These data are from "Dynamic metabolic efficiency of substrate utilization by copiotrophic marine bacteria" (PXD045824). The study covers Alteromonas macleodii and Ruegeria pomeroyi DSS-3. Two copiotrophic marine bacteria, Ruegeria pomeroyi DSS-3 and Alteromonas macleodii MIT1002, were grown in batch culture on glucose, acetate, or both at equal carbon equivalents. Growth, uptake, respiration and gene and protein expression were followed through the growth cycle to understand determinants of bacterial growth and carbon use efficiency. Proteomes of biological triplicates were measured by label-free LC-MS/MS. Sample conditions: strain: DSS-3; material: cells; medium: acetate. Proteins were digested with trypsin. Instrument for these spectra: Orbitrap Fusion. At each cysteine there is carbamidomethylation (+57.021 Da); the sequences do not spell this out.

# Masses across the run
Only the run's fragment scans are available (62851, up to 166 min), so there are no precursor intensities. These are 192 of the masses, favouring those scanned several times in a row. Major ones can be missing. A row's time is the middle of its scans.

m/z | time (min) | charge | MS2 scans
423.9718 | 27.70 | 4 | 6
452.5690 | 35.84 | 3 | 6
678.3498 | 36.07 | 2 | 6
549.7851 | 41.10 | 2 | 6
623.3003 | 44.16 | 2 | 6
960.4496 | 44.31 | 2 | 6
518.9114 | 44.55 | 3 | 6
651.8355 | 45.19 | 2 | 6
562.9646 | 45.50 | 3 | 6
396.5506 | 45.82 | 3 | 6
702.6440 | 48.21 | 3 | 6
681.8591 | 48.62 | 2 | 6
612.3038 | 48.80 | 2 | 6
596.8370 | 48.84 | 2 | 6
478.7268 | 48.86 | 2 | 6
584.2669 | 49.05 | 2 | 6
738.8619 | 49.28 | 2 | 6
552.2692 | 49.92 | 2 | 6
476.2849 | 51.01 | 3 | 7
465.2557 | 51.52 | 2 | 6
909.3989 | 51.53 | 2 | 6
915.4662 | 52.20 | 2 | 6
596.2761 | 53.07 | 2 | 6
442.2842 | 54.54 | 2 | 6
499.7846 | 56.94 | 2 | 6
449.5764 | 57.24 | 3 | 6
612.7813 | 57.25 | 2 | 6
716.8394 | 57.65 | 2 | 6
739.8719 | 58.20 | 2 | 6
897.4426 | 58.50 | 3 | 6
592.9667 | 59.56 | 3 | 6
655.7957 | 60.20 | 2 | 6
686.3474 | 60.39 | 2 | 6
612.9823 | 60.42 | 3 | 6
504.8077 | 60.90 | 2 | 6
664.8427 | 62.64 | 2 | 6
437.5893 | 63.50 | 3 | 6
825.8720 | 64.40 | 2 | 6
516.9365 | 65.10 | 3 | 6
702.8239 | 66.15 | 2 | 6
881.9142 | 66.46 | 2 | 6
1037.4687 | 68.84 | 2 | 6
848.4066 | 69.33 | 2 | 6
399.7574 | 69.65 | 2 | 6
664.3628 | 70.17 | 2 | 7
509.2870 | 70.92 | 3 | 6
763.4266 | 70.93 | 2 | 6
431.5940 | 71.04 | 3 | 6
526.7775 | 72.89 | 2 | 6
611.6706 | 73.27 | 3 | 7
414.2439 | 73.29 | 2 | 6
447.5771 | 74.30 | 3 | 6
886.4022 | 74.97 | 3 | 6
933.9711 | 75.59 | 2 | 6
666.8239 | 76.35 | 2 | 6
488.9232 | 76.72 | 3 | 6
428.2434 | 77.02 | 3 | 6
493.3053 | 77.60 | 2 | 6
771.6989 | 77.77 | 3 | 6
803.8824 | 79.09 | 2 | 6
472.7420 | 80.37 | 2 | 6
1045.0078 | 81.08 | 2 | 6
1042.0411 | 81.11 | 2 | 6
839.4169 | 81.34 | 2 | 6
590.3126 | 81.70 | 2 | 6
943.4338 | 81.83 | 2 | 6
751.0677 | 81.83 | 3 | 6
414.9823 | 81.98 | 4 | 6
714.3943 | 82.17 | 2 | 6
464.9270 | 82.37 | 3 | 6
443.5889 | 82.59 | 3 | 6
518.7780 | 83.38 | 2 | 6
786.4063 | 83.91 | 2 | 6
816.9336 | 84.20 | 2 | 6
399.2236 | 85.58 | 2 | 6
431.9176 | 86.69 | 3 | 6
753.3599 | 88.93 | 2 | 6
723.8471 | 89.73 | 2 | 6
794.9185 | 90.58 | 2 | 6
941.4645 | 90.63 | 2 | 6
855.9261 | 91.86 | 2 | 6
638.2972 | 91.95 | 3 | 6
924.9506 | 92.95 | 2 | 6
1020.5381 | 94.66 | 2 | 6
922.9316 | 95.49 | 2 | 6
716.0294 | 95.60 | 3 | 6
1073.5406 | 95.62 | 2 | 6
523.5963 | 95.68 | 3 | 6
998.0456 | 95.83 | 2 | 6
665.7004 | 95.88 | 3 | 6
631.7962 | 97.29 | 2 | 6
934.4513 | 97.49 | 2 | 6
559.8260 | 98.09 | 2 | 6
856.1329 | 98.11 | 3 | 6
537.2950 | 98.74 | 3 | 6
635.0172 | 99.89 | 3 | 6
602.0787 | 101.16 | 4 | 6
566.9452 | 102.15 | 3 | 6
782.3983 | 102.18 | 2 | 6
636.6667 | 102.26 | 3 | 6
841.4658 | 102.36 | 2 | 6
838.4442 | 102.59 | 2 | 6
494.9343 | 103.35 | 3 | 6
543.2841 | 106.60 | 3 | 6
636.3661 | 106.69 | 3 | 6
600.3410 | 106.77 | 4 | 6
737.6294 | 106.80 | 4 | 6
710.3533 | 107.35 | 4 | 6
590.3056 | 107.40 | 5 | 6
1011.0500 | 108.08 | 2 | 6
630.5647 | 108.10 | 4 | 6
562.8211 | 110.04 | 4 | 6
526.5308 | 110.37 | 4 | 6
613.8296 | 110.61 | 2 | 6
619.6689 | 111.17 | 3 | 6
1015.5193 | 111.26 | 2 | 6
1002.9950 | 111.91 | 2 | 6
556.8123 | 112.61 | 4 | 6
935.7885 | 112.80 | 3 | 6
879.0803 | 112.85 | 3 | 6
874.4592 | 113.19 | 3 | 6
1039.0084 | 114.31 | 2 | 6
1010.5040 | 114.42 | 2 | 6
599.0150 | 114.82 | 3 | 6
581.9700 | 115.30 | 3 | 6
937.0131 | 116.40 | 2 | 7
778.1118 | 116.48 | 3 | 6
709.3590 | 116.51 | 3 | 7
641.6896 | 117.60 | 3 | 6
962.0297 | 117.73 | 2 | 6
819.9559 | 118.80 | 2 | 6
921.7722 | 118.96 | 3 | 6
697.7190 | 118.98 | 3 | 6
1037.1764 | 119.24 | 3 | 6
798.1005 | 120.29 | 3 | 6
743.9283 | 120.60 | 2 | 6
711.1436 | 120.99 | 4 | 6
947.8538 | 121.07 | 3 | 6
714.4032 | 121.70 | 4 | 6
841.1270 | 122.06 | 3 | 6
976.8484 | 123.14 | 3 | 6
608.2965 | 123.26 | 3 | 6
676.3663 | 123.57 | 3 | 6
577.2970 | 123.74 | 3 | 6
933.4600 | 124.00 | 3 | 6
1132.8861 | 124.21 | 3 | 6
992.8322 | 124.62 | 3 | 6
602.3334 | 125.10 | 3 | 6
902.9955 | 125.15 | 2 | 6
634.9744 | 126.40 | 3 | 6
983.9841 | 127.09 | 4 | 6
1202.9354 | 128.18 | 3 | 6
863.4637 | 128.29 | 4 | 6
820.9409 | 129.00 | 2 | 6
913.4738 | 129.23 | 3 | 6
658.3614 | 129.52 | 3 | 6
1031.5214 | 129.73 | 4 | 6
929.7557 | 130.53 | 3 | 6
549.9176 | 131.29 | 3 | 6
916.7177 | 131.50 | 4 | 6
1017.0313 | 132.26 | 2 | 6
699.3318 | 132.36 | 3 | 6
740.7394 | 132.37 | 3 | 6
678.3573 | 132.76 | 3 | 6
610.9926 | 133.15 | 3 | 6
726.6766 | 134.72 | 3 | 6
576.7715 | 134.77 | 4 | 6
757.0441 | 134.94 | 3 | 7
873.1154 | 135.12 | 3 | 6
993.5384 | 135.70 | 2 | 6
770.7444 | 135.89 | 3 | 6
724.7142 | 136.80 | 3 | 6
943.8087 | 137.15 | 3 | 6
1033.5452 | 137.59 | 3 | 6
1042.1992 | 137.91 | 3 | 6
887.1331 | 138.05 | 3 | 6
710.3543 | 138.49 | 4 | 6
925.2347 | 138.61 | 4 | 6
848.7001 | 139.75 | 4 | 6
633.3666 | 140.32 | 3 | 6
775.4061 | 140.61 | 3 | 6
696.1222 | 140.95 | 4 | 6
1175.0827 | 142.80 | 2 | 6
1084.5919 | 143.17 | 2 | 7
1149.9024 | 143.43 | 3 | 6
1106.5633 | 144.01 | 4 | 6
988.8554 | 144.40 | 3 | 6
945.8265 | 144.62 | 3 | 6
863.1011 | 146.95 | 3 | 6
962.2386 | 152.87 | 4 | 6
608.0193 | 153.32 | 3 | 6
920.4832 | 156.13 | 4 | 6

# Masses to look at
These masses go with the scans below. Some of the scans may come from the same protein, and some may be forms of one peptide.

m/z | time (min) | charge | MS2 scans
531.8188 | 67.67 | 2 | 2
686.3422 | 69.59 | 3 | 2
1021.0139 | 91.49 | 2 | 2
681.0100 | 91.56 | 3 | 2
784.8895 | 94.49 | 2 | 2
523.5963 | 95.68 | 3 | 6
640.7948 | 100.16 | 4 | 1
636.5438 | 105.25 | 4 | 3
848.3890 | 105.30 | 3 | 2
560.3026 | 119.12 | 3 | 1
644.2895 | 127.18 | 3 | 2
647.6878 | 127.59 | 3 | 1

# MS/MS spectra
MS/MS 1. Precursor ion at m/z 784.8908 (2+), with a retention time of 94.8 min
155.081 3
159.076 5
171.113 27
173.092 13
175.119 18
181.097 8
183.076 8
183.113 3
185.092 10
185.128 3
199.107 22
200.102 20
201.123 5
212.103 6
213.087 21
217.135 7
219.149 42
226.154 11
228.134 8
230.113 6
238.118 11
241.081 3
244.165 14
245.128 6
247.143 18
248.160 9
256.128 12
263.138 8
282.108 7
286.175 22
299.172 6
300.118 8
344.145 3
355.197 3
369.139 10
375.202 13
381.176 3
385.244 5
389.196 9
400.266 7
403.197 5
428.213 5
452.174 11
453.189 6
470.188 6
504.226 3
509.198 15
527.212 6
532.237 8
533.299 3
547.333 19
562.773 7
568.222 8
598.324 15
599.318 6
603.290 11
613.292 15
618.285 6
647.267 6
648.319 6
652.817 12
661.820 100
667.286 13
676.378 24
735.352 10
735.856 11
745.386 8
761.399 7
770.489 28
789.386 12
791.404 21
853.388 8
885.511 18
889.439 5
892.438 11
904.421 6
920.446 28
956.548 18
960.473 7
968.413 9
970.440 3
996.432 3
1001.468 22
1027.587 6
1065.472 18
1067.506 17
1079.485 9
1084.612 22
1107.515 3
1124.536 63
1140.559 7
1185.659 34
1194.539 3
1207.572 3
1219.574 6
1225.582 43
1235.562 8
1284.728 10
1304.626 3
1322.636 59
Proposed sequence: VFPTGFEDEFRPK, probability 99%
Peak annotations: [(244.165, "y2"), (400.266, "y3"), (547.333, "y4"), (676.378, "y5"), (791.404, "y6"), (920.446, "y7"), (1067.506, "y8"), (1124.536, "y9"), (562.773, "y9 2+"), (1225.582, "y10"), (613.292, "y10 2+"), (1322.636, "y11"), (661.820, "y11 2+"), (735.352, "y12 2+"), (247.143, "b2"), (226.154, "y2-H2O"), (1107.515, "y9-NH3"), (1207.572, "y10-H2O"), (1304.626, "y11-H2O"), (652.817, "y11-H2O 2+"), (219.149, "a2"), (238.118, "int(PTG-H2O)"), (256.128, "int(PTG)"), (403.197, "int(FPTG)"), (532.237, "int(PTGFE)"), (647.267, "int(PTGFED)"), (735.856, "y12 2+ M+1")]

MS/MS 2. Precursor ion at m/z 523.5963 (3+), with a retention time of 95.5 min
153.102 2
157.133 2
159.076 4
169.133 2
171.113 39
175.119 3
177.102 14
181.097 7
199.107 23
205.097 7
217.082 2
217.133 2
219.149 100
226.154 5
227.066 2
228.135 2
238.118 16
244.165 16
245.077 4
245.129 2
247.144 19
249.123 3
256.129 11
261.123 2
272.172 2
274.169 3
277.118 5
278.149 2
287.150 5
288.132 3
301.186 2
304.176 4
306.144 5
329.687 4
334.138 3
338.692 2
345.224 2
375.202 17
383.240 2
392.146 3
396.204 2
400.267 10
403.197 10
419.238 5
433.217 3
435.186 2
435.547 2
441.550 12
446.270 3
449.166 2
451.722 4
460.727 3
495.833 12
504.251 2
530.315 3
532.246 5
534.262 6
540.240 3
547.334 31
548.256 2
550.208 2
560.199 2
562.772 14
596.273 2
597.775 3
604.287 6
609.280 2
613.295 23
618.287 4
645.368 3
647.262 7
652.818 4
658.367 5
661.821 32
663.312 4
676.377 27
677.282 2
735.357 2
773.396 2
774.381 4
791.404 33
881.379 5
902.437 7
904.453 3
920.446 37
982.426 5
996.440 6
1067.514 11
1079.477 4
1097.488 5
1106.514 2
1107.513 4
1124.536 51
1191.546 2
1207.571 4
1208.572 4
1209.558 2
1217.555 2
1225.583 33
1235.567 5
Same neutral mass as scan 1, at another charge. Shared peaks include scan 1's y7, y8, y9, y9 2+, y10, y10 2+, y11 2+ and y12 2+.
Proposed sequence: VFPTGFEDEFRPK, probability 99%
Peak annotations: [(244.165, "y2"), (400.267, "y3"), (547.334, "y4"), (274.169, "y4 2+"), (676.377, "y5"), (338.692, "y5 2+"), (791.404, "y6"), (396.204, "y6 2+"), (920.446, "y7"), (460.727, "y7 2+"), (1067.514, "y8"), (534.262, "y8 2+"), (1124.536, "y9"), (562.772, "y9 2+"), (1225.583, "y10"), (613.295, "y10 2+"), (661.821, "y11 2+"), (441.550, "y11 3+"), (735.357, "y12 2+"), (247.144, "b2"), (663.312, "b11 2+"), (226.154, "y2-H2O"), (383.240, "y3-NH3"), (658.367, "y5-H2O"), (329.687, "y5-H2O 2+"), (773.396, "y6-H2O"), (774.381, "y6-NH3"), (902.437, "y7-H2O"), (451.722, "y7-H2O 2+"), (1107.513, "y9-NH3"), (1207.571, "y10-H2O"), (604.287, "y10-H2O 2+"), (652.818, "y11-H2O 2+"), (219.149, "a2"), (159.076, "int(TG)"), (171.113, "int(PT-CO)"), (177.102, "int(GF-CO)"), (181.097, "int(PT-H2O)"), (199.107, "int(PT)"), (205.097, "int(GF)"), (217.082, "int(ED-CO)"), (217.133, "int(FP-CO)"), (227.066, "int(ED-H2O)"), (238.118, "int(PTG-H2O)"), (245.077, "int(ED)"), (245.129, "int(FP)"), (249.123, "int(FE-CO)"), (256.129, "int(PTG)"), (277.118, "int(FE)"), (288.132, "int(TGF-H2O)"), (304.176, "int(FR)"), (306.144, "int(TGF)"), (334.138, "int(GFE)"), (392.146, "int(FED)"), (403.197, "int(FPTG)"), (433.217, "int(EFR)"), (435.186, "int(TGFE)"), (449.166, "int(GFED)"), (647.262, "int(PTGFED)"), (1208.572, "y10-H2O M+1")]

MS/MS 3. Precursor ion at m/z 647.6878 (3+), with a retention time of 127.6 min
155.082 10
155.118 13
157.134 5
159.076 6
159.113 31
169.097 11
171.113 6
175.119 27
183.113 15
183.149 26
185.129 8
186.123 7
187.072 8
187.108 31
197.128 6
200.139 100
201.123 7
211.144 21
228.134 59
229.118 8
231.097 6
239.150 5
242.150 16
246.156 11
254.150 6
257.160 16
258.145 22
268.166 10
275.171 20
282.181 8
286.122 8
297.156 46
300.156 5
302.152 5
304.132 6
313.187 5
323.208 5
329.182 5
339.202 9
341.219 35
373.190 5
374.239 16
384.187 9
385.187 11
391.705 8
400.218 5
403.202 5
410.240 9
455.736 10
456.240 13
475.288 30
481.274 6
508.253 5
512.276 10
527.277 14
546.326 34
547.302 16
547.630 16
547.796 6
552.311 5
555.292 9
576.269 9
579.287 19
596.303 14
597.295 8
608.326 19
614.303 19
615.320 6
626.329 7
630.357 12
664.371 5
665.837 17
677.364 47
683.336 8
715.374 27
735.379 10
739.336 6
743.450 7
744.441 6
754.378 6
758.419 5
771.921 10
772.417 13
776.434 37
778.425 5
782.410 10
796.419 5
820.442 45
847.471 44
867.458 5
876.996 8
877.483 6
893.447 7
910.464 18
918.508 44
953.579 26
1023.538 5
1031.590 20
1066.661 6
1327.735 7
Proposed sequence: NLLDASPAQLAAVMATVQK, probability 99%
Peak annotations: [(275.171, "y2"), (374.239, "y3"), (475.288, "y4"), (546.326, "y5"), (677.364, "y6"), (776.434, "y7"), (847.471, "y8"), (918.508, "y9"), (1031.590, "y10"), (1327.735, "y13"), (664.371, "y13 2+"), (228.134, "b2"), (341.219, "b3"), (456.240, "b4"), (527.277, "b5"), (782.410, "b8"), (910.464, "b9"), (1023.538, "b10"), (257.160, "y2-H2O"), (258.145, "y2-NH3"), (758.419, "y7-H2O"), (323.208, "b3-H2O"), (596.303, "b6-H2O"), (597.295, "b6-NH3"), (893.447, "b9-NH3"), (200.139, "a2"), (157.134, "int(LA-CO)"), (159.076, "int(AS)"), (169.097, "int(PA)"), (171.113, "int(AV)"), (183.113, "int(TV-H2O)"), (185.129, "int(LA)"), (187.072, "int(DA)"), (201.123, "int(TV)"), (229.118, "int(LD)"), (242.150, "int(QL)"), (286.122, "int(MAT-H2O)"), (297.156, "int(PAQ)"), (300.156, "int(LDA)"), (302.152, "int(AVM)"), (304.132, "int(MAT)"), (313.187, "int(AQL)"), (329.182, "int(TVQ)"), (373.190, "int(AAVM)"), (384.187, "int(SPAQ)"), (400.218, "int(ATVQ)"), (403.202, "int(VMAT)"), (410.240, "int(PAQL)"), (481.274, "int(PAQLA)"), (552.311, "int(PAQLAA)")]

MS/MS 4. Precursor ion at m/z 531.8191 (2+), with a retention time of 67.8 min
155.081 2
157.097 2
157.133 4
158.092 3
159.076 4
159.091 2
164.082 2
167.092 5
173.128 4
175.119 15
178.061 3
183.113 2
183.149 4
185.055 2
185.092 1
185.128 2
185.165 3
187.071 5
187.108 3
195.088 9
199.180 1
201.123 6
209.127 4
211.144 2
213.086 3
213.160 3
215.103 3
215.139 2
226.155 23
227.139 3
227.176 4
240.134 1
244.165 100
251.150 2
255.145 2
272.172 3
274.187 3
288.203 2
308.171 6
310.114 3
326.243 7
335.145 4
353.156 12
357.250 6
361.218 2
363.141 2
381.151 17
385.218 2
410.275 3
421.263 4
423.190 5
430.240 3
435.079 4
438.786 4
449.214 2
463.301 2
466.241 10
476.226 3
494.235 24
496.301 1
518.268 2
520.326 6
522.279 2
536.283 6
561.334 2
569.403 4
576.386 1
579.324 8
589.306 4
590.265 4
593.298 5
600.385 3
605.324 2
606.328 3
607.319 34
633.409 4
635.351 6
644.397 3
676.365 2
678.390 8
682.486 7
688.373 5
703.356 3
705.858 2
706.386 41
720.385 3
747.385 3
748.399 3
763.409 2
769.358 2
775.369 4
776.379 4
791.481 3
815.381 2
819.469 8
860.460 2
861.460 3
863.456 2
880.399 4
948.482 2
Proposed sequence: ADGHLLVIPK, probability 99%
Peak annotations: [(244.165, "y2"), (357.250, "y3"), (569.403, "y5"), (682.486, "y6"), (410.275, "y7 2+"), (438.786, "y8 2+"), (496.301, "y9 2+"), (187.071, "b2"), (381.151, "b4"), (494.235, "b5"), (607.319, "b6"), (706.386, "b7"), (819.469, "b8"), (226.155, "y2-H2O"), (227.139, "y2-NH3"), (363.141, "b4-H2O"), (476.226, "b5-H2O"), (589.306, "b6-H2O"), (688.373, "b7-H2O"), (159.076, "a2"), (353.156, "a4"), (466.241, "a5"), (579.324, "a6"), (678.390, "a7"), (791.481, "a8"), (167.092, "int(GH-CO)"), (183.149, "int(IP-CO)"), (185.165, "int(LV-CO)"), (195.088, "int(GH)"), (199.180, "int(LL-CO)"), (211.144, "int(IP)"), (213.160, "int(LV)"), (227.176, "int(LL)"), (251.150, "int(HL)"), (308.171, "int(GHL)"), (310.114, "int(DGH)"), (326.243, "int(LLV)"), (463.301, "int(HLLV)")]

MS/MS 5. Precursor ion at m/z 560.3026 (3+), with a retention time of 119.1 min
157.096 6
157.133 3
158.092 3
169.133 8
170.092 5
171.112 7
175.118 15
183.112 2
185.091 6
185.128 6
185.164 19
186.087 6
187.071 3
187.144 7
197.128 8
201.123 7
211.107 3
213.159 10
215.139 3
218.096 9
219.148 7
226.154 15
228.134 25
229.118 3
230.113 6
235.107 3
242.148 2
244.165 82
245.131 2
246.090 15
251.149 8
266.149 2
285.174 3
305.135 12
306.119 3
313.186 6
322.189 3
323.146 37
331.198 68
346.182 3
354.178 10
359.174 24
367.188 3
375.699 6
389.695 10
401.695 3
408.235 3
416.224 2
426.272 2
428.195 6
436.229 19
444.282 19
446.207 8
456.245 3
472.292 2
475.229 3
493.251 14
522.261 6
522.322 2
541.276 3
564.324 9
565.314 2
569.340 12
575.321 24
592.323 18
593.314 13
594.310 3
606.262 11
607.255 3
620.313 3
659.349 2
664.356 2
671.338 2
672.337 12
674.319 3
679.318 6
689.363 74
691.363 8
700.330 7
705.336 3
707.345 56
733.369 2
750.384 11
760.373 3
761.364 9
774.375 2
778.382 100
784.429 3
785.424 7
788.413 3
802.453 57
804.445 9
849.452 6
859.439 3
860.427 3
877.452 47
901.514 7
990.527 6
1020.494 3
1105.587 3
Proposed sequence: NAHLGVDAVINMLSPK, probability 99%
Peak annotations: [(244.165, "y2"), (331.198, "y3"), (444.282, "y4"), (575.321, "y5"), (689.363, "y6"), (802.453, "y7"), (901.514, "y8"), (186.087, "b2"), (323.146, "b3"), (436.229, "b4"), (493.251, "b5"), (592.323, "b6"), (707.345, "b7"), (354.178, "b7 2+"), (778.382, "b8"), (389.695, "b8 2+"), (877.452, "b9"), (990.527, "b10"), (226.154, "y2-H2O"), (313.186, "y3-H2O"), (157.096, "y3-H2O 2+"), (426.272, "y4-H2O"), (672.337, "y6-NH3"), (785.424, "y7-NH3"), (305.135, "b3-H2O"), (306.119, "b3-NH3"), (760.373, "b8-H2O"), (761.364, "b8-NH3"), (859.439, "b9-H2O"), (860.427, "b9-NH3"), (158.092, "a2"), (408.235, "a4"), (564.324, "a6"), (750.384, "a8"), (849.452, "a9"), (171.112, "int(LG)"), (183.112, "int(LS-H2O)"), (185.091, "int(SP)"), (185.164, "int(VI-CO)"), (187.071, "int(DA)"), (201.123, "int(LS)"), (213.159, "int(VI)"), (218.096, "int(NM-CO)"), (228.134, "int(IN)"), (245.131, "int(ML)"), (246.090, "int(NM)"), (251.149, "int(HL)"), (322.189, "int(AHL)"), (359.174, "int(INM)"), (446.207, "int(NMLS)")]

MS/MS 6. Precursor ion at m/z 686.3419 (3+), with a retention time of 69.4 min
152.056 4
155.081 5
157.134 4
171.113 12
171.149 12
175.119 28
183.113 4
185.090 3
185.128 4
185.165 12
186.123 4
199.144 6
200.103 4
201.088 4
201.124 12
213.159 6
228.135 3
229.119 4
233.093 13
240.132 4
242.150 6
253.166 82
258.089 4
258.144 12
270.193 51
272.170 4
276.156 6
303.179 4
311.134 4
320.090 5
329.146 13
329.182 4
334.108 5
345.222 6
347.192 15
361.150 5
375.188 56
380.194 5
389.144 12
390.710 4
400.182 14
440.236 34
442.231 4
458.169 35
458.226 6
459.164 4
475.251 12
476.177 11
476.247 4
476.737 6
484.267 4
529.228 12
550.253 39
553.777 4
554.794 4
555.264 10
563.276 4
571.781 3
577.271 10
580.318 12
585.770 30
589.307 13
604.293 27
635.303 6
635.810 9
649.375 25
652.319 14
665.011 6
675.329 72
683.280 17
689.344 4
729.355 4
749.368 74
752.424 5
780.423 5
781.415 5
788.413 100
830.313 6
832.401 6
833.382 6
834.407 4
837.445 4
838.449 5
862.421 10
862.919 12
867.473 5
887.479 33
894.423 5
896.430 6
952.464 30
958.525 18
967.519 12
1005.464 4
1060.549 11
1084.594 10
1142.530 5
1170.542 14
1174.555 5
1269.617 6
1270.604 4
Proposed sequence: LRPPGQMGDM(ox)AVIAEQAEK, probability 99%
Peak annotations: [(276.156, "y2"), (347.192, "y3"), (475.251, "y4"), (604.293, "y5"), (675.329, "y6"), (788.413, "y7"), (887.479, "y8"), (958.525, "y9"), (894.423, "y17 2+"), (270.193, "b2"), (649.375, "b6"), (780.423, "b7"), (390.710, "b7 2+"), (837.445, "b8"), (952.464, "b9"), (476.737, "b9 2+"), (550.253, "b10 2+"), (1170.542, "b11"), (585.770, "b11 2+"), (1269.617, "b12"), (635.303, "b12 2+"), (258.144, "y2-H2O"), (329.182, "y3-H2O"), (458.226, "y4-NH3"), (862.421, "y17-CH4SO 2+"), (253.166, "b2-NH3"), (175.119, "b3-H2O 2+"), (752.424, "a7"), (665.011, "p-CH4SO 3+"), (155.081, "int(PG)"), (157.134, "int(IA-CO)"), (171.113, "int(AV)"), (185.128, "int(IA)"), (185.165, "int(VI-CO)"), (200.103, "int(QA)"), (201.088, "int(AE)"), (213.159, "int(VI)"), (311.134, "int(AEQ-H2O)"), (320.090, "int(GDM(ox))"), (329.146, "int(AEQ)"), (334.108, "int(DM(ox)A)"), (380.194, "int(PPGQ)"), (400.182, "int(AEQA)"), (442.231, "int(IAEQ)"), (635.810, "b12 2+ M+1"), (862.919, "y17-CH4SO 2+ M+1")]

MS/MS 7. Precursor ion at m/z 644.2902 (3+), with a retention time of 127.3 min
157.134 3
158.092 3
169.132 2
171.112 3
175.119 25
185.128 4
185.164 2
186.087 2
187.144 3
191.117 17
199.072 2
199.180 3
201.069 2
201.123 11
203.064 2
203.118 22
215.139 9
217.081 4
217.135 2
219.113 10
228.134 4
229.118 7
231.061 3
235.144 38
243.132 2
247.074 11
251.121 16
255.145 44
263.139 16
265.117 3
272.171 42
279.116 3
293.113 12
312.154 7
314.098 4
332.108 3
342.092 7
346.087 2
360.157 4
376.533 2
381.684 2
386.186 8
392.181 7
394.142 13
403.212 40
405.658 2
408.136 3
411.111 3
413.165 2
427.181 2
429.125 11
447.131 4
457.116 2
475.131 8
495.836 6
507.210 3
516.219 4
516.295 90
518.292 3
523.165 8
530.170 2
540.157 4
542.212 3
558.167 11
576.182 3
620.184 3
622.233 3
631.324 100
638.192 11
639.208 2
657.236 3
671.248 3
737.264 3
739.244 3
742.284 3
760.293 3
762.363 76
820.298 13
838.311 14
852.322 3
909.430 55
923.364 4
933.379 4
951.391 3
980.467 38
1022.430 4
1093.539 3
Proposed sequence: VYEDDDTLAFMDIMPR, probability 99%
Peak annotations: [(175.119, "y1"), (272.171, "y2"), (403.212, "y3"), (516.295, "y4"), (631.324, "y5"), (762.363, "y6"), (381.684, "y6 2+"), (909.430, "y7"), (980.467, "y8"), (263.139, "b2"), (392.181, "b3"), (507.210, "b4"), (622.233, "b5"), (737.264, "b6"), (838.311, "b7"), (951.391, "b8"), (1022.430, "b9"), (158.092, "y1-NH3"), (255.145, "y2-NH3"), (386.186, "y3-NH3"), (820.298, "b7-H2O"), (933.379, "b8-H2O"), (235.144, "a2"), (157.134, "int(LA-CO)"), (185.128, "int(LA)"), (187.144, "int(TL-CO)"), (191.117, "int(AF-CO)"), (199.072, "int(DT-H2O)"), (201.123, "int(DI-CO)"), (203.064, "int(DD-CO)"), (215.139, "int(TL)"), (217.081, "int(DT)"), (219.113, "int(AF)"), (229.118, "int(DI)"), (231.061, "int(DD)"), (247.074, "int(MD)"), (251.121, "int(FM-CO)"), (265.117, "int(YE-CO)"), (279.116, "int(FM)"), (293.113, "int(YE)"), (314.098, "int(DDT-H2O)"), (332.108, "int(DDT)"), (346.087, "int(DDD)"), (360.157, "int(MDI)"), (394.142, "int(FMD)"), (408.136, "int(YED)"), (475.131, "int(EDDD)"), (523.165, "int(YEDD)")]

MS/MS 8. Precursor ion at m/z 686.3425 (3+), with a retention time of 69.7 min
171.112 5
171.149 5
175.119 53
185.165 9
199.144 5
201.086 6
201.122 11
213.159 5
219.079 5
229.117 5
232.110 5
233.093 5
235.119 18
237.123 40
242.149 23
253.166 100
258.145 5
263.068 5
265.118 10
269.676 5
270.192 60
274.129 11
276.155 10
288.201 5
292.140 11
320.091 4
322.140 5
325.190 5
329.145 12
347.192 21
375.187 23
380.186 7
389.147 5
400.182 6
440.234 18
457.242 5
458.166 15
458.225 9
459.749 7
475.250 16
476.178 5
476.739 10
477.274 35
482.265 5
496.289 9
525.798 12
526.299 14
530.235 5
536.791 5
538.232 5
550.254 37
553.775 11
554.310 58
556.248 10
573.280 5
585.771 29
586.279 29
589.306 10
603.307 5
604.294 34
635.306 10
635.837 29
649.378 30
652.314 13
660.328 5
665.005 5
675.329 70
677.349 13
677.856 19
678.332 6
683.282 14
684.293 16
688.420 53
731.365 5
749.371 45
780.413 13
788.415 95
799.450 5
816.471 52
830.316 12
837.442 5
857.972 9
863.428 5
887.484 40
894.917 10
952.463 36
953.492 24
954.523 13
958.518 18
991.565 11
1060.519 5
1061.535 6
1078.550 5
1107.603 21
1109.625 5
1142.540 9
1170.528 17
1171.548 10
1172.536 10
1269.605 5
Same precursor as scan 6 and at about the same time. Recurring here: scan 6's y2, y3, y4, y5, y6, y7, y8 and y9.
Proposed sequence: LRPPGQMGDM(ox)AVIAEQAEK, probability 99%
Peak annotations: [(276.155, "y2"), (347.192, "y3"), (475.250, "y4"), (604.294, "y5"), (675.329, "y6"), (788.415, "y7"), (887.484, "y8"), (958.518, "y9"), (270.192, "b2"), (649.378, "b6"), (325.190, "b6 2+"), (780.413, "b7"), (837.442, "b8"), (952.463, "b9"), (476.739, "b9 2+"), (550.254, "b10 2+"), (1170.528, "b11"), (585.771, "b11 2+"), (1269.605, "b12"), (635.306, "b12 2+"), (258.145, "y2-H2O"), (457.242, "y4-H2O"), (458.225, "y4-NH3"), (586.279, "y5-H2O"), (253.166, "b2-NH3"), (175.119, "b3-H2O 2+"), (1142.540, "a11"), (665.005, "p-CH4SO 3+"), (171.112, "int(AV)"), (185.165, "int(VI-CO)"), (201.086, "int(AE)"), (213.159, "int(VI)"), (219.079, "int(M(ox)A)"), (263.068, "int(DM(ox))"), (320.091, "int(GDM(ox))"), (329.145, "int(AEQ)"), (400.182, "int(AEQA)")]
Probable second peptide in the scan: TYGPHQGLMVIR [z=2] - b2 265.118, y2 288.201, b3 322.140, b5 556.248, y6 688.420, y7 816.471, y10 1107.603

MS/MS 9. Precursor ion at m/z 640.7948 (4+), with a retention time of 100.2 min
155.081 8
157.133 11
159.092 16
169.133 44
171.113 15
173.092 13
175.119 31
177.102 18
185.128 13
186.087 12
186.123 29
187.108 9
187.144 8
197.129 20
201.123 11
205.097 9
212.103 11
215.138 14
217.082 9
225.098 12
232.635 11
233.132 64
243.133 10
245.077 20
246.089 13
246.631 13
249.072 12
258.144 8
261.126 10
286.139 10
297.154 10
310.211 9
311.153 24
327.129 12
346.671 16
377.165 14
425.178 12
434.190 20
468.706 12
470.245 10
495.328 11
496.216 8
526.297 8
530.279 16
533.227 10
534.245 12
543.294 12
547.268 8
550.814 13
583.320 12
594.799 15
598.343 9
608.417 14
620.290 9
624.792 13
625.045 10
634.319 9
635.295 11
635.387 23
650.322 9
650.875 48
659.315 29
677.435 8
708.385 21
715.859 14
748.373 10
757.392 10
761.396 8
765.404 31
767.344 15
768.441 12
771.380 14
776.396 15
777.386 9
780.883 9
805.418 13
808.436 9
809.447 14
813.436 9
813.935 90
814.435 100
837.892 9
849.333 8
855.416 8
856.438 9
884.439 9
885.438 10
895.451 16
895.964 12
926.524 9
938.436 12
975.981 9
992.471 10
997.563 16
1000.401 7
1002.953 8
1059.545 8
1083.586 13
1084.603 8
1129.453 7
Proposed sequence: M(ox)IASHEAEDELEEVREQLGKDD picked at isotope +1, probability 99%
Peak annotations: [(249.072, "y2"), (377.165, "y3"), (434.190, "y4"), (547.268, "y5"), (1059.545, "y9"), (530.279, "y9 2+"), (594.799, "y10 2+"), (659.315, "y11 2+"), (715.859, "y12 2+"), (837.892, "y14 2+"), (261.126, "b2"), (1000.401, "b9"), (1129.453, "b10"), (650.322, "y11-H2O 2+"), (771.380, "y13-H2O 2+"), (197.129, "b2-CH4SO"), (233.132, "a2")]

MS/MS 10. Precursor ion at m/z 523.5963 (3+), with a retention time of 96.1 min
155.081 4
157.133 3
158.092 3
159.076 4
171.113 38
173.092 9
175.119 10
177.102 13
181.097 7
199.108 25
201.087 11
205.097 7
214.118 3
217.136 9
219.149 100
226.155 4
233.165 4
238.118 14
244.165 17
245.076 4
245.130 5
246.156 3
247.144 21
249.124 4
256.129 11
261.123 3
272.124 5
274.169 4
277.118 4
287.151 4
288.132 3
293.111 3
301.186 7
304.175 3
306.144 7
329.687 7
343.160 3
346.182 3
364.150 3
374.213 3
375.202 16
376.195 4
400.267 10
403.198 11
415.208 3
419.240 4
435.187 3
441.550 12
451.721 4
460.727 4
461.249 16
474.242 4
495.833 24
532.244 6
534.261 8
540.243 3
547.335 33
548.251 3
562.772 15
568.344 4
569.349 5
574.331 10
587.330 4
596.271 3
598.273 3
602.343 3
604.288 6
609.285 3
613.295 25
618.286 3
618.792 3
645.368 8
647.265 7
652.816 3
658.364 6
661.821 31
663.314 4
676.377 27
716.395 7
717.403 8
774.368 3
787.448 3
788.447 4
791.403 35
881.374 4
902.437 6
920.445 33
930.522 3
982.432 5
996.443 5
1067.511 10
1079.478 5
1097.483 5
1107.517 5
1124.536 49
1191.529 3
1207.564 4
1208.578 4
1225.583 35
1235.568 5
Same precursor as scan 2. Recurring here: scan 2's y8, y8 2+, y9, y9 2+, y10, y10 2+, y11 2+ and y11 3+.
Proposed sequence: VFPTGFEDEFRPK, probability 99%
Peak annotations: [(244.165, "y2"), (400.267, "y3"), (547.335, "y4"), (274.169, "y4 2+"), (676.377, "y5"), (791.403, "y6"), (920.445, "y7"), (460.727, "y7 2+"), (1067.511, "y8"), (534.261, "y8 2+"), (1124.536, "y9"), (562.772, "y9 2+"), (1225.583, "y10"), (613.295, "y10 2+"), (661.821, "y11 2+"), (441.550, "y11 3+"), (247.144, "b2"), (663.314, "b11 2+"), (226.155, "y2-H2O"), (658.364, "y5-H2O"), (329.687, "y5-H2O 2+"), (902.437, "y7-H2O"), (451.721, "y7-H2O 2+"), (1107.517, "y9-NH3"), (1207.564, "y10-H2O"), (604.288, "y10-H2O 2+"), (652.816, "y11-H2O 2+"), (219.149, "a2"), (159.076, "int(TG)"), (171.113, "int(PT-CO)"), (177.102, "int(GF-CO)"), (181.097, "int(PT-H2O)"), (199.108, "int(PT)"), (205.097, "int(GF)"), (238.118, "int(PTG-H2O)"), (245.076, "int(ED)"), (245.130, "int(FP)"), (249.124, "int(FE-CO)"), (256.129, "int(PTG)"), (277.118, "int(FE)"), (288.132, "int(TGF-H2O)"), (304.175, "int(FR)"), (306.144, "int(TGF)"), (403.198, "int(FPTG)"), (435.187, "int(TGFE)"), (532.244, "int(PTGFE)"), (647.265, "int(PTGFED)")]

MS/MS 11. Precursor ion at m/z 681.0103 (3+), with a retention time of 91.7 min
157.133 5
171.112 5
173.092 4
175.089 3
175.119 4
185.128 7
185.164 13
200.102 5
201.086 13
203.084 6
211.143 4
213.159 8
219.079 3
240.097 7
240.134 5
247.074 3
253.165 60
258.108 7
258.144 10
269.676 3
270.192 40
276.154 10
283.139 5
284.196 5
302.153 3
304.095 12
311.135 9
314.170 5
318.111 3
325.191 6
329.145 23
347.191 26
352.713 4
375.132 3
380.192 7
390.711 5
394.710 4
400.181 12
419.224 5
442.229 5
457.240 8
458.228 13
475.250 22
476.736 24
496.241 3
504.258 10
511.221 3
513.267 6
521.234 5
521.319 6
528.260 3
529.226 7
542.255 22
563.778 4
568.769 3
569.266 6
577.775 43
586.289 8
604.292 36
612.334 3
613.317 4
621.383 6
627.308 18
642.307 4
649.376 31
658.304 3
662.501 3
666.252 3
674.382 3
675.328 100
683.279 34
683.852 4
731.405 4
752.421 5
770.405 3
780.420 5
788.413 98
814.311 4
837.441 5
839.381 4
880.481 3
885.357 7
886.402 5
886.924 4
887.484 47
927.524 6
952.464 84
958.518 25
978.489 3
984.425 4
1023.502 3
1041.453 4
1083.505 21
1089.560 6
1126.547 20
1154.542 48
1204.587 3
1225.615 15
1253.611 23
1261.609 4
Compared with scan 6, the neutral mass is about 15.99 Da lighter. Recurring here: that scan's y2, y3, y4, y5, y6, y7, y8 and y9. Shifted by that mass, divided by the ion's charge: that scan's b10 2+ to 542.255, b11 to 1154.542, b11 2+ to 577.775, b12 to 1253.611, b12 2+ to 627.308.
Proposed sequence: LRPPGQMGDMAVIAEQAEK, probability 99%
Peak annotations: [(276.154, "y2"), (347.191, "y3"), (475.250, "y4"), (604.292, "y5"), (675.328, "y6"), (788.413, "y7"), (394.710, "y7 2+"), (887.484, "y8"), (958.518, "y9"), (1089.560, "y10"), (1204.587, "y11"), (1261.609, "y12"), (270.192, "b2"), (521.319, "b5"), (649.376, "b6"), (325.191, "b6 2+"), (780.420, "b7"), (390.711, "b7 2+"), (837.441, "b8"), (419.224, "b8 2+"), (952.464, "b9"), (476.736, "b9 2+"), (1083.505, "b10"), (542.255, "b10 2+"), (1154.542, "b11"), (577.775, "b11 2+"), (1253.611, "b12"), (627.308, "b12 2+"), (683.852, "b13 2+"), (258.144, "y2-H2O"), (457.240, "y4-H2O"), (458.228, "y4-NH3"), (658.304, "y6-NH3"), (770.405, "y7-H2O"), (253.165, "b2-NH3"), (175.119, "b3-H2O 2+"), (568.769, "b11-H2O 2+"), (569.266, "b11-NH3 2+"), (621.383, "a6"), (752.421, "a7"), (1126.547, "a11"), (1225.615, "a12"), (157.133, "int(IA-CO)"), (171.112, "int(AV)"), (173.092, "int(AE-CO)"), (175.089, "int(MA-CO)"), (185.128, "int(IA)"), (185.164, "int(VI-CO)"), (200.102, "int(QA)"), (201.086, "int(AE)"), (203.084, "int(MA)"), (213.159, "int(VI)"), (219.079, "int(DM-CO)"), (240.097, "int(EQ-H2O)"), (247.074, "int(DM)"), (258.108, "int(EQ)"), (283.139, "int(PGQ)"), (284.196, "int(AVI)"), (302.153, "int(MAV)"), (304.095, "int(MGD)"), (311.135, "int(AEQ-H2O)"), (314.170, "int(IAE)"), (318.111, "int(DMA)"), (329.145, "int(AEQ)"), (375.132, "int(GDMA)"), (380.192, "int(PPGQ)"), (400.181, "int(AEQA)"), (442.229, "int(IAEQ)")]

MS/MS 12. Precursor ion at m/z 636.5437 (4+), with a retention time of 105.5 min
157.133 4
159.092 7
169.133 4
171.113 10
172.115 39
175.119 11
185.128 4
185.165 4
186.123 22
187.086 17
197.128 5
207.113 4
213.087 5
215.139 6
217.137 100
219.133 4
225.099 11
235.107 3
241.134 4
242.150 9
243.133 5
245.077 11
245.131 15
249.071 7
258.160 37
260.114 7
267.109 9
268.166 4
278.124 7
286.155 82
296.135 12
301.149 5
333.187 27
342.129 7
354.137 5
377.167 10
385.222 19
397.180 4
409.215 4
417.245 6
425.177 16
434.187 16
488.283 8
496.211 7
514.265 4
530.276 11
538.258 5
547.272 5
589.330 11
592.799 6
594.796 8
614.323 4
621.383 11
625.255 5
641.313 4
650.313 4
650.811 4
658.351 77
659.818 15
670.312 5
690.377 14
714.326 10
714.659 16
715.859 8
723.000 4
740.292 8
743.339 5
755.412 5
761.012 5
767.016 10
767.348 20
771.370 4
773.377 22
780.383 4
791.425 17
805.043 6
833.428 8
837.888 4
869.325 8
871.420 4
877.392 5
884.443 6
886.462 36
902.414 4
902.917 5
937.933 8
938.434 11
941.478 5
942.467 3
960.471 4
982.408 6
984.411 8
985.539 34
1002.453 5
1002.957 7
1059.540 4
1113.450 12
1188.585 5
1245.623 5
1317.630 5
Proposed sequence: MIASHEAEDELEEVREQLGKDD, probability 99%
Peak annotations: [(249.071, "y2"), (377.167, "y3"), (434.187, "y4"), (547.272, "y5"), (960.471, "y8"), (1059.540, "y9"), (530.276, "y9 2+"), (1188.585, "y10"), (594.796, "y10 2+"), (1317.630, "y11"), (715.859, "y12 2+"), (780.383, "y13 2+"), (837.888, "y14 2+"), (902.414, "y15 2+"), (937.933, "y16 2+"), (1002.453, "y17 2+"), (714.326, "y18 3+"), (743.339, "y19 3+"), (767.016, "y20 3+"), (245.131, "b2"), (984.411, "b9"), (1113.450, "b10"), (723.000, "b19 3+"), (942.467, "y8-H2O"), (650.313, "y11-H2O 2+"), (650.811, "y11-NH3 2+"), (771.370, "y13-H2O 2+"), (217.137, "a2"), (278.124, "int(ASH-H2O)"), (296.135, "int(ASH)"), (301.149, "int(GKD)"), (425.177, "int(ASHE)"), (514.265, "int(EEVR)"), (714.659, "y18 3+ M+1"), (767.348, "y20 3+ M+1"), (902.917, "y15 2+ M+1"), (938.434, "y16 2+ M+1"), (1002.957, "y17 2+ M+1")]
Probable second peptide in the scan: GLAYMEPDELTTTALER [z=3] - b2 171.113, y1 175.119, b3 242.150, y3 417.245, y4 488.283, y5 589.330, y6 690.377, y7 791.425, y11 1245.623

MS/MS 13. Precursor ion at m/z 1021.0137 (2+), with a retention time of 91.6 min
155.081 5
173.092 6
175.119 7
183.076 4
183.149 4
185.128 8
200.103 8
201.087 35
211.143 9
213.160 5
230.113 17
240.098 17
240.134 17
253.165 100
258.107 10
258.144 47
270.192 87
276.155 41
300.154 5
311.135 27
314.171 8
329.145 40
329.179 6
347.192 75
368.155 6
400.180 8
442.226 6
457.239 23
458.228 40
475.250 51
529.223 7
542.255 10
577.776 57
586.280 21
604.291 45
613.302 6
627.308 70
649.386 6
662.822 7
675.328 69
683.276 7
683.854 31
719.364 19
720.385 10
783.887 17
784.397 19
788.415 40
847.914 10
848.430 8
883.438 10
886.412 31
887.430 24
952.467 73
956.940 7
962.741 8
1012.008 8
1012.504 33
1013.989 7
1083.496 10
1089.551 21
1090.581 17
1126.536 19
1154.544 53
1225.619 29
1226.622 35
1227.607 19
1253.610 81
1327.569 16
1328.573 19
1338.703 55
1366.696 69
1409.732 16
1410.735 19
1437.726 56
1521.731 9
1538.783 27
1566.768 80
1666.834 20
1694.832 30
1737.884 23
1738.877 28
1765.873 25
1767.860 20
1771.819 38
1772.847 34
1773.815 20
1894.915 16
Same neutral mass as scan 11, at another charge and at about the same time. Shared peaks include that scan's b13 2+, y2, y3, y4, y5, y6, y7 and y10.
Proposed sequence: LRPPGQMGDMAVIAEQAEK, probability 99%
Peak annotations: [(276.155, "y2"), (347.192, "y3"), (475.250, "y4"), (604.291, "y5"), (675.328, "y6"), (788.415, "y7"), (1089.551, "y10"), (1771.819, "y17"), (886.412, "y17 2+"), (270.192, "b2"), (649.386, "b6"), (952.467, "b9"), (1083.496, "b10"), (542.255, "b10 2+"), (1154.544, "b11"), (577.776, "b11 2+"), (1253.610, "b12"), (627.308, "b12 2+"), (1366.696, "b13"), (683.854, "b13 2+"), (1437.726, "b14"), (719.364, "b14 2+"), (1566.768, "b15"), (783.887, "b15 2+"), (1694.832, "b16"), (847.914, "b16 2+"), (1765.873, "b17"), (883.438, "b17 2+"), (1894.915, "b18"), (258.144, "y2-H2O"), (329.179, "y3-H2O"), (457.239, "y4-H2O"), (458.228, "y4-NH3"), (586.280, "y5-H2O"), (253.165, "b2-NH3"), (1225.619, "a12"), (1338.703, "a13"), (1409.732, "a14"), (1538.783, "a15"), (1666.834, "a16"), (1737.884, "a17"), (1012.008, "p-H2O 2+"), (1012.504, "p-NH3 2+"), (155.081, "int(PG)"), (173.092, "int(AE-CO)"), (183.076, "int(AE-H2O)"), (185.128, "int(IA)"), (200.103, "int(QA)"), (201.087, "int(AE)"), (213.160, "int(VI)"), (230.113, "int(EQ-CO)"), (240.098, "int(EQ-H2O)"), (258.107, "int(EQ)"), (311.135, "int(AEQ-H2O)"), (314.171, "int(IAE)"), (329.145, "int(AEQ)"), (400.180, "int(AEQA)"), (442.226, "int(IAEQ)"), (1226.622, "a12 M+1"), (1410.735, "a14 M+1"), (1738.877, "a17 M+1")]

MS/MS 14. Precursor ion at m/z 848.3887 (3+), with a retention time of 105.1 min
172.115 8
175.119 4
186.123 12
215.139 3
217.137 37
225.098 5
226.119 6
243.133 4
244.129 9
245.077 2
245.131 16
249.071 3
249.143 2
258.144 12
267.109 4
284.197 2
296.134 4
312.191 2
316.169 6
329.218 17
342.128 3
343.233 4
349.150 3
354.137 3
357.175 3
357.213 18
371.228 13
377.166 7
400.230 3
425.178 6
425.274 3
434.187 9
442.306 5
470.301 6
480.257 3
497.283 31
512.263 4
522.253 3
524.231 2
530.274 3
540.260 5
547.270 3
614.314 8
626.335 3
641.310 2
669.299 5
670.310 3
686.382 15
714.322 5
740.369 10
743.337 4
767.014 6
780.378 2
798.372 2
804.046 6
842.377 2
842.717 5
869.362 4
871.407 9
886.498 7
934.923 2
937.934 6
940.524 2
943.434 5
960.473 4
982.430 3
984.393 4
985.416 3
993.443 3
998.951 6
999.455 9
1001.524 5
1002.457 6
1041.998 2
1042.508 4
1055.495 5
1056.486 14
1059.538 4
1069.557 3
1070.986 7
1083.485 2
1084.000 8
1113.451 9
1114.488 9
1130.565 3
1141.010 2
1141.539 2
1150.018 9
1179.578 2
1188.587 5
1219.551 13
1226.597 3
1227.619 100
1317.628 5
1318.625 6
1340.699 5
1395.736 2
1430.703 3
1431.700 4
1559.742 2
The same neutral mass as scan 12, in a different charge state and at about the same time. The peaks in common include that scan's y9 2+, y10, y11, y13 2+, y16 2+, y17 2+, y19 3+ and y20 3+.
Proposed sequence: MIASHEAEDELEEVREQLGKDD, probability 99%
Peak annotations: [(249.071, "y2"), (377.166, "y3"), (434.187, "y4"), (547.270, "y5"), (960.473, "y8"), (1059.538, "y9"), (530.274, "y9 2+"), (1188.587, "y10"), (1317.628, "y11"), (1430.703, "y12"), (1559.742, "y13"), (780.378, "y13 2+"), (937.934, "y16 2+"), (1002.457, "y17 2+"), (1070.986, "y18 2+"), (1114.488, "y19 2+"), (743.337, "y19 3+"), (1150.018, "y20 2+"), (767.014, "y20 3+"), (245.131, "b2"), (316.169, "b3"), (540.260, "b5"), (669.299, "b6"), (984.393, "b9"), (1113.451, "b10"), (934.923, "b16 2+"), (998.951, "b17 2+"), (1055.495, "b18 2+"), (1084.000, "b19 2+"), (943.434, "y8-NH3"), (1042.508, "y9-NH3"), (993.443, "y17-H2O 2+"), (1141.010, "y20-H2O 2+"), (522.253, "b5-H2O"), (217.137, "a2"), (512.263, "a5"), (641.310, "a6"), (842.377, "p-H2O 3+"), (842.717, "p-NH3 3+"), (296.134, "int(ASH)"), (425.178, "int(ASHE)"), (999.455, "b17 2+ M+1"), (1318.625, "y11 M+1"), (1431.700, "y12 M+1")]

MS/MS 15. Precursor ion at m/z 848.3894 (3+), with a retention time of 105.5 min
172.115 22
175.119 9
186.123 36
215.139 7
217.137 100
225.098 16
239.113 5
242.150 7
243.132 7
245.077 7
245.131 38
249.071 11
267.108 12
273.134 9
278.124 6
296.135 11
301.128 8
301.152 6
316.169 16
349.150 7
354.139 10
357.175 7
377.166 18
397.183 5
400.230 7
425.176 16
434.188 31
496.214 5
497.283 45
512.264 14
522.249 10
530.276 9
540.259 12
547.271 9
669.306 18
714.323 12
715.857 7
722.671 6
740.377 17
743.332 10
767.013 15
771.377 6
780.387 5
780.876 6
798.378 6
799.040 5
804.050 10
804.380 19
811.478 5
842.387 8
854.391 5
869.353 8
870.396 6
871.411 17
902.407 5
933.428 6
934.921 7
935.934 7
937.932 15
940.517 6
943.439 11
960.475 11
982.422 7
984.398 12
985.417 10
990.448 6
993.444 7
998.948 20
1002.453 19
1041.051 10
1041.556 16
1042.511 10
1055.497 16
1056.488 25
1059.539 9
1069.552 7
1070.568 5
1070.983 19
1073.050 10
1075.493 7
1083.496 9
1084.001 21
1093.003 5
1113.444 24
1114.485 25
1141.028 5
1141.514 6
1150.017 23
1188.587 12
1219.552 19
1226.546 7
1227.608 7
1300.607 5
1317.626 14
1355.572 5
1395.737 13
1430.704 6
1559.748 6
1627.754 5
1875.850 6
The same neutral mass as scan 12, at another charge and at about the same time. Recurring here: that scan's y11, y12 2+, y13 2+, y15 2+, y16 2+, y17 2+, y19 3+ and y20 3+.
Proposed sequence: MIASHEAEDELEEVREQLGKDD, probability 99%
Peak annotations: [(249.071, "y2"), (377.166, "y3"), (434.188, "y4"), (547.271, "y5"), (804.380, "y7"), (960.475, "y8"), (1059.539, "y9"), (530.276, "y9 2+"), (1188.587, "y10"), (1317.626, "y11"), (1430.704, "y12"), (715.857, "y12 2+"), (1559.748, "y13"), (780.387, "y13 2+"), (902.407, "y15 2+"), (937.932, "y16 2+"), (1002.453, "y17 2+"), (1070.983, "y18 2+"), (1114.485, "y19 2+"), (743.332, "y19 3+"), (1150.017, "y20 2+"), (767.013, "y20 3+"), (245.131, "b2"), (316.169, "b3"), (540.259, "b5"), (669.306, "b6"), (984.398, "b9"), (1113.444, "b10"), (1226.546, "b11"), (1355.572, "b12"), (870.396, "b15 2+"), (934.921, "b16 2+"), (998.948, "b17 2+"), (1055.497, "b18 2+"), (1084.001, "b19 2+"), (943.439, "y8-NH3"), (1042.511, "y9-NH3"), (1300.607, "y11-NH3"), (771.377, "y13-H2O 2+"), (993.444, "y17-H2O 2+"), (1141.514, "y20-NH3 2+"), (522.249, "b5-H2O"), (990.448, "b17-NH3 2+"), (1075.493, "b19-NH3 2+"), (217.137, "a2"), (512.264, "a5"), (842.387, "p-H2O 3+"), (186.123, "int(GK)"), (215.139, "int(EL-CO)"), (225.098, "int(SH)"), (239.113, "int(HE-CO)"), (242.150, "int(QL)"), (243.132, "int(EL)"), (245.077, "int(ED)"), (267.108, "int(HE)"), (278.124, "int(ASH-H2O)"), (296.135, "int(ASH)"), (301.152, "int(GKD)"), (354.139, "int(SHE)"), (425.176, "int(ASHE)")]

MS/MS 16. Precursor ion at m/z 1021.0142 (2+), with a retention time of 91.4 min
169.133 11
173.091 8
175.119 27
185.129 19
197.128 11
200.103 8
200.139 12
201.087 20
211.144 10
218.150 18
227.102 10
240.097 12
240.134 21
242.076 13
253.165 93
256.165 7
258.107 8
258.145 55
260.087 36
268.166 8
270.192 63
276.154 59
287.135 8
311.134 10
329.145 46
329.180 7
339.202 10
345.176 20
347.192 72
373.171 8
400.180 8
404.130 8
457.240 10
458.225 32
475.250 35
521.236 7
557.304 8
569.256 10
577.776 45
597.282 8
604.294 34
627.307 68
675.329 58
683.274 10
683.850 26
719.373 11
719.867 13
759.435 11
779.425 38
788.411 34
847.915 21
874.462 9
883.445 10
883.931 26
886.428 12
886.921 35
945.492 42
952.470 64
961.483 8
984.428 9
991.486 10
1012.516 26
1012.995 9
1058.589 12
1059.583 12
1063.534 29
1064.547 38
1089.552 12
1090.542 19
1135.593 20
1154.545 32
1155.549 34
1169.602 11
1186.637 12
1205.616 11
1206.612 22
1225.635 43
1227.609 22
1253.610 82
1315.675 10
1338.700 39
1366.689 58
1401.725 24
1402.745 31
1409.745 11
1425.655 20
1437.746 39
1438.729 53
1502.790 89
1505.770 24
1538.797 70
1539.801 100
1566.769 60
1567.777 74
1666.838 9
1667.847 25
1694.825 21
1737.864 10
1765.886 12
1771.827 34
Same precursor as scan 13 and at about the same time. The peaks in common include scan 13's y3, y4, y5, y6, y7, y10, y17 and y17 2+.
Proposed sequence: LRPPGQMGDMAVIAEQAEK, probability 99%
Peak annotations: [(276.154, "y2"), (347.192, "y3"), (475.250, "y4"), (604.294, "y5"), (675.329, "y6"), (788.411, "y7"), (1089.552, "y10"), (1771.827, "y17"), (886.428, "y17 2+"), (270.192, "b2"), (952.470, "b9"), (1154.545, "b11"), (577.776, "b11 2+"), (1253.610, "b12"), (627.307, "b12 2+"), (1366.689, "b13"), (683.850, "b13 2+"), (1437.746, "b14"), (719.373, "b14 2+"), (1566.769, "b15"), (1694.825, "b16"), (847.915, "b16 2+"), (1765.886, "b17"), (883.445, "b17 2+"), (258.145, "y2-H2O"), (329.180, "y3-H2O"), (457.240, "y4-H2O"), (458.225, "y4-NH3"), (253.165, "b2-NH3"), (569.256, "b11-NH3 2+"), (1338.700, "a13"), (1409.745, "a14"), (1666.838, "a16"), (1737.864, "a17"), (1012.516, "p-NH3 2+"), (173.091, "int(AE-CO)"), (185.129, "int(IA)"), (200.103, "int(QA)"), (201.087, "int(AE)"), (240.097, "int(EQ-H2O)"), (258.107, "int(EQ)"), (311.134, "int(AEQ-H2O)"), (329.145, "int(AEQ)"), (400.180, "int(AEQA)"), (1155.549, "b11 M+1"), (1567.777, "b15 M+1")]

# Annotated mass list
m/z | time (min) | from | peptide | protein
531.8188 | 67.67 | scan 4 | ADGHLLVIPK | HIT family protein (Q5LTM7)
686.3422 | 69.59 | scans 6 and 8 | LRPPGQMGDM(ox)AVIAEQAEK | HIT family protein (Q5LTM7)
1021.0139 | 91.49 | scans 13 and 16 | LRPPGQMGDMAVIAEQAEK | HIT family protein (Q5LTM7)
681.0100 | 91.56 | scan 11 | LRPPGQMGDMAVIAEQAEK | HIT family protein (Q5LTM7)
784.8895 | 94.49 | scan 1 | VFPTGFEDEFRPK | TRAP transporter small permease protein (Q5LQ69)
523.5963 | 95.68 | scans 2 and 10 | VFPTGFEDEFRPK | TRAP transporter small permease protein (Q5LQ69)
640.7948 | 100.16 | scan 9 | M(ox)IASHEAEDELEEVREQLGKDD picked at isotope +1 | TRAP transporter small permease protein (Q5LQ69)
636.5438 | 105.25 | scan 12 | MIASHEAEDELEEVREQLGKDD | TRAP transporter small permease protein (Q5LQ69)
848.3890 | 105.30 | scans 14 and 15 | MIASHEAEDELEEVREQLGKDD | TRAP transporter small permease protein (Q5LQ69)
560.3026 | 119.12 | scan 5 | NAHLGVDAVINMLSPK | TRAP transporter small permease protein (Q5LQ69)
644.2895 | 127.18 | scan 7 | VYEDDDTLAFMDIMPR | HIT family protein (Q5LTM7)
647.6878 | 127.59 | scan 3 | NLLDASPAQLAAVMATVQK | HIT family protein (Q5LTM7)

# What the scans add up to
- Scans 1, 2, 5, 9, 10, 12, 14 and 15: 3 peptides of TRAP transporter small permease protein (SPO2627, Q5LQ69). These scans cover residues 69-84, 125-137 and 202-223 of its 223 residues.
- Scans 3, 4, 6, 7, 8, 11, 13 and 16: 4 peptides of HIT family protein (SPO1386, Q5LTM7). These scans cover residues 22-47, 52-70 and 114-132 of its 138 residues.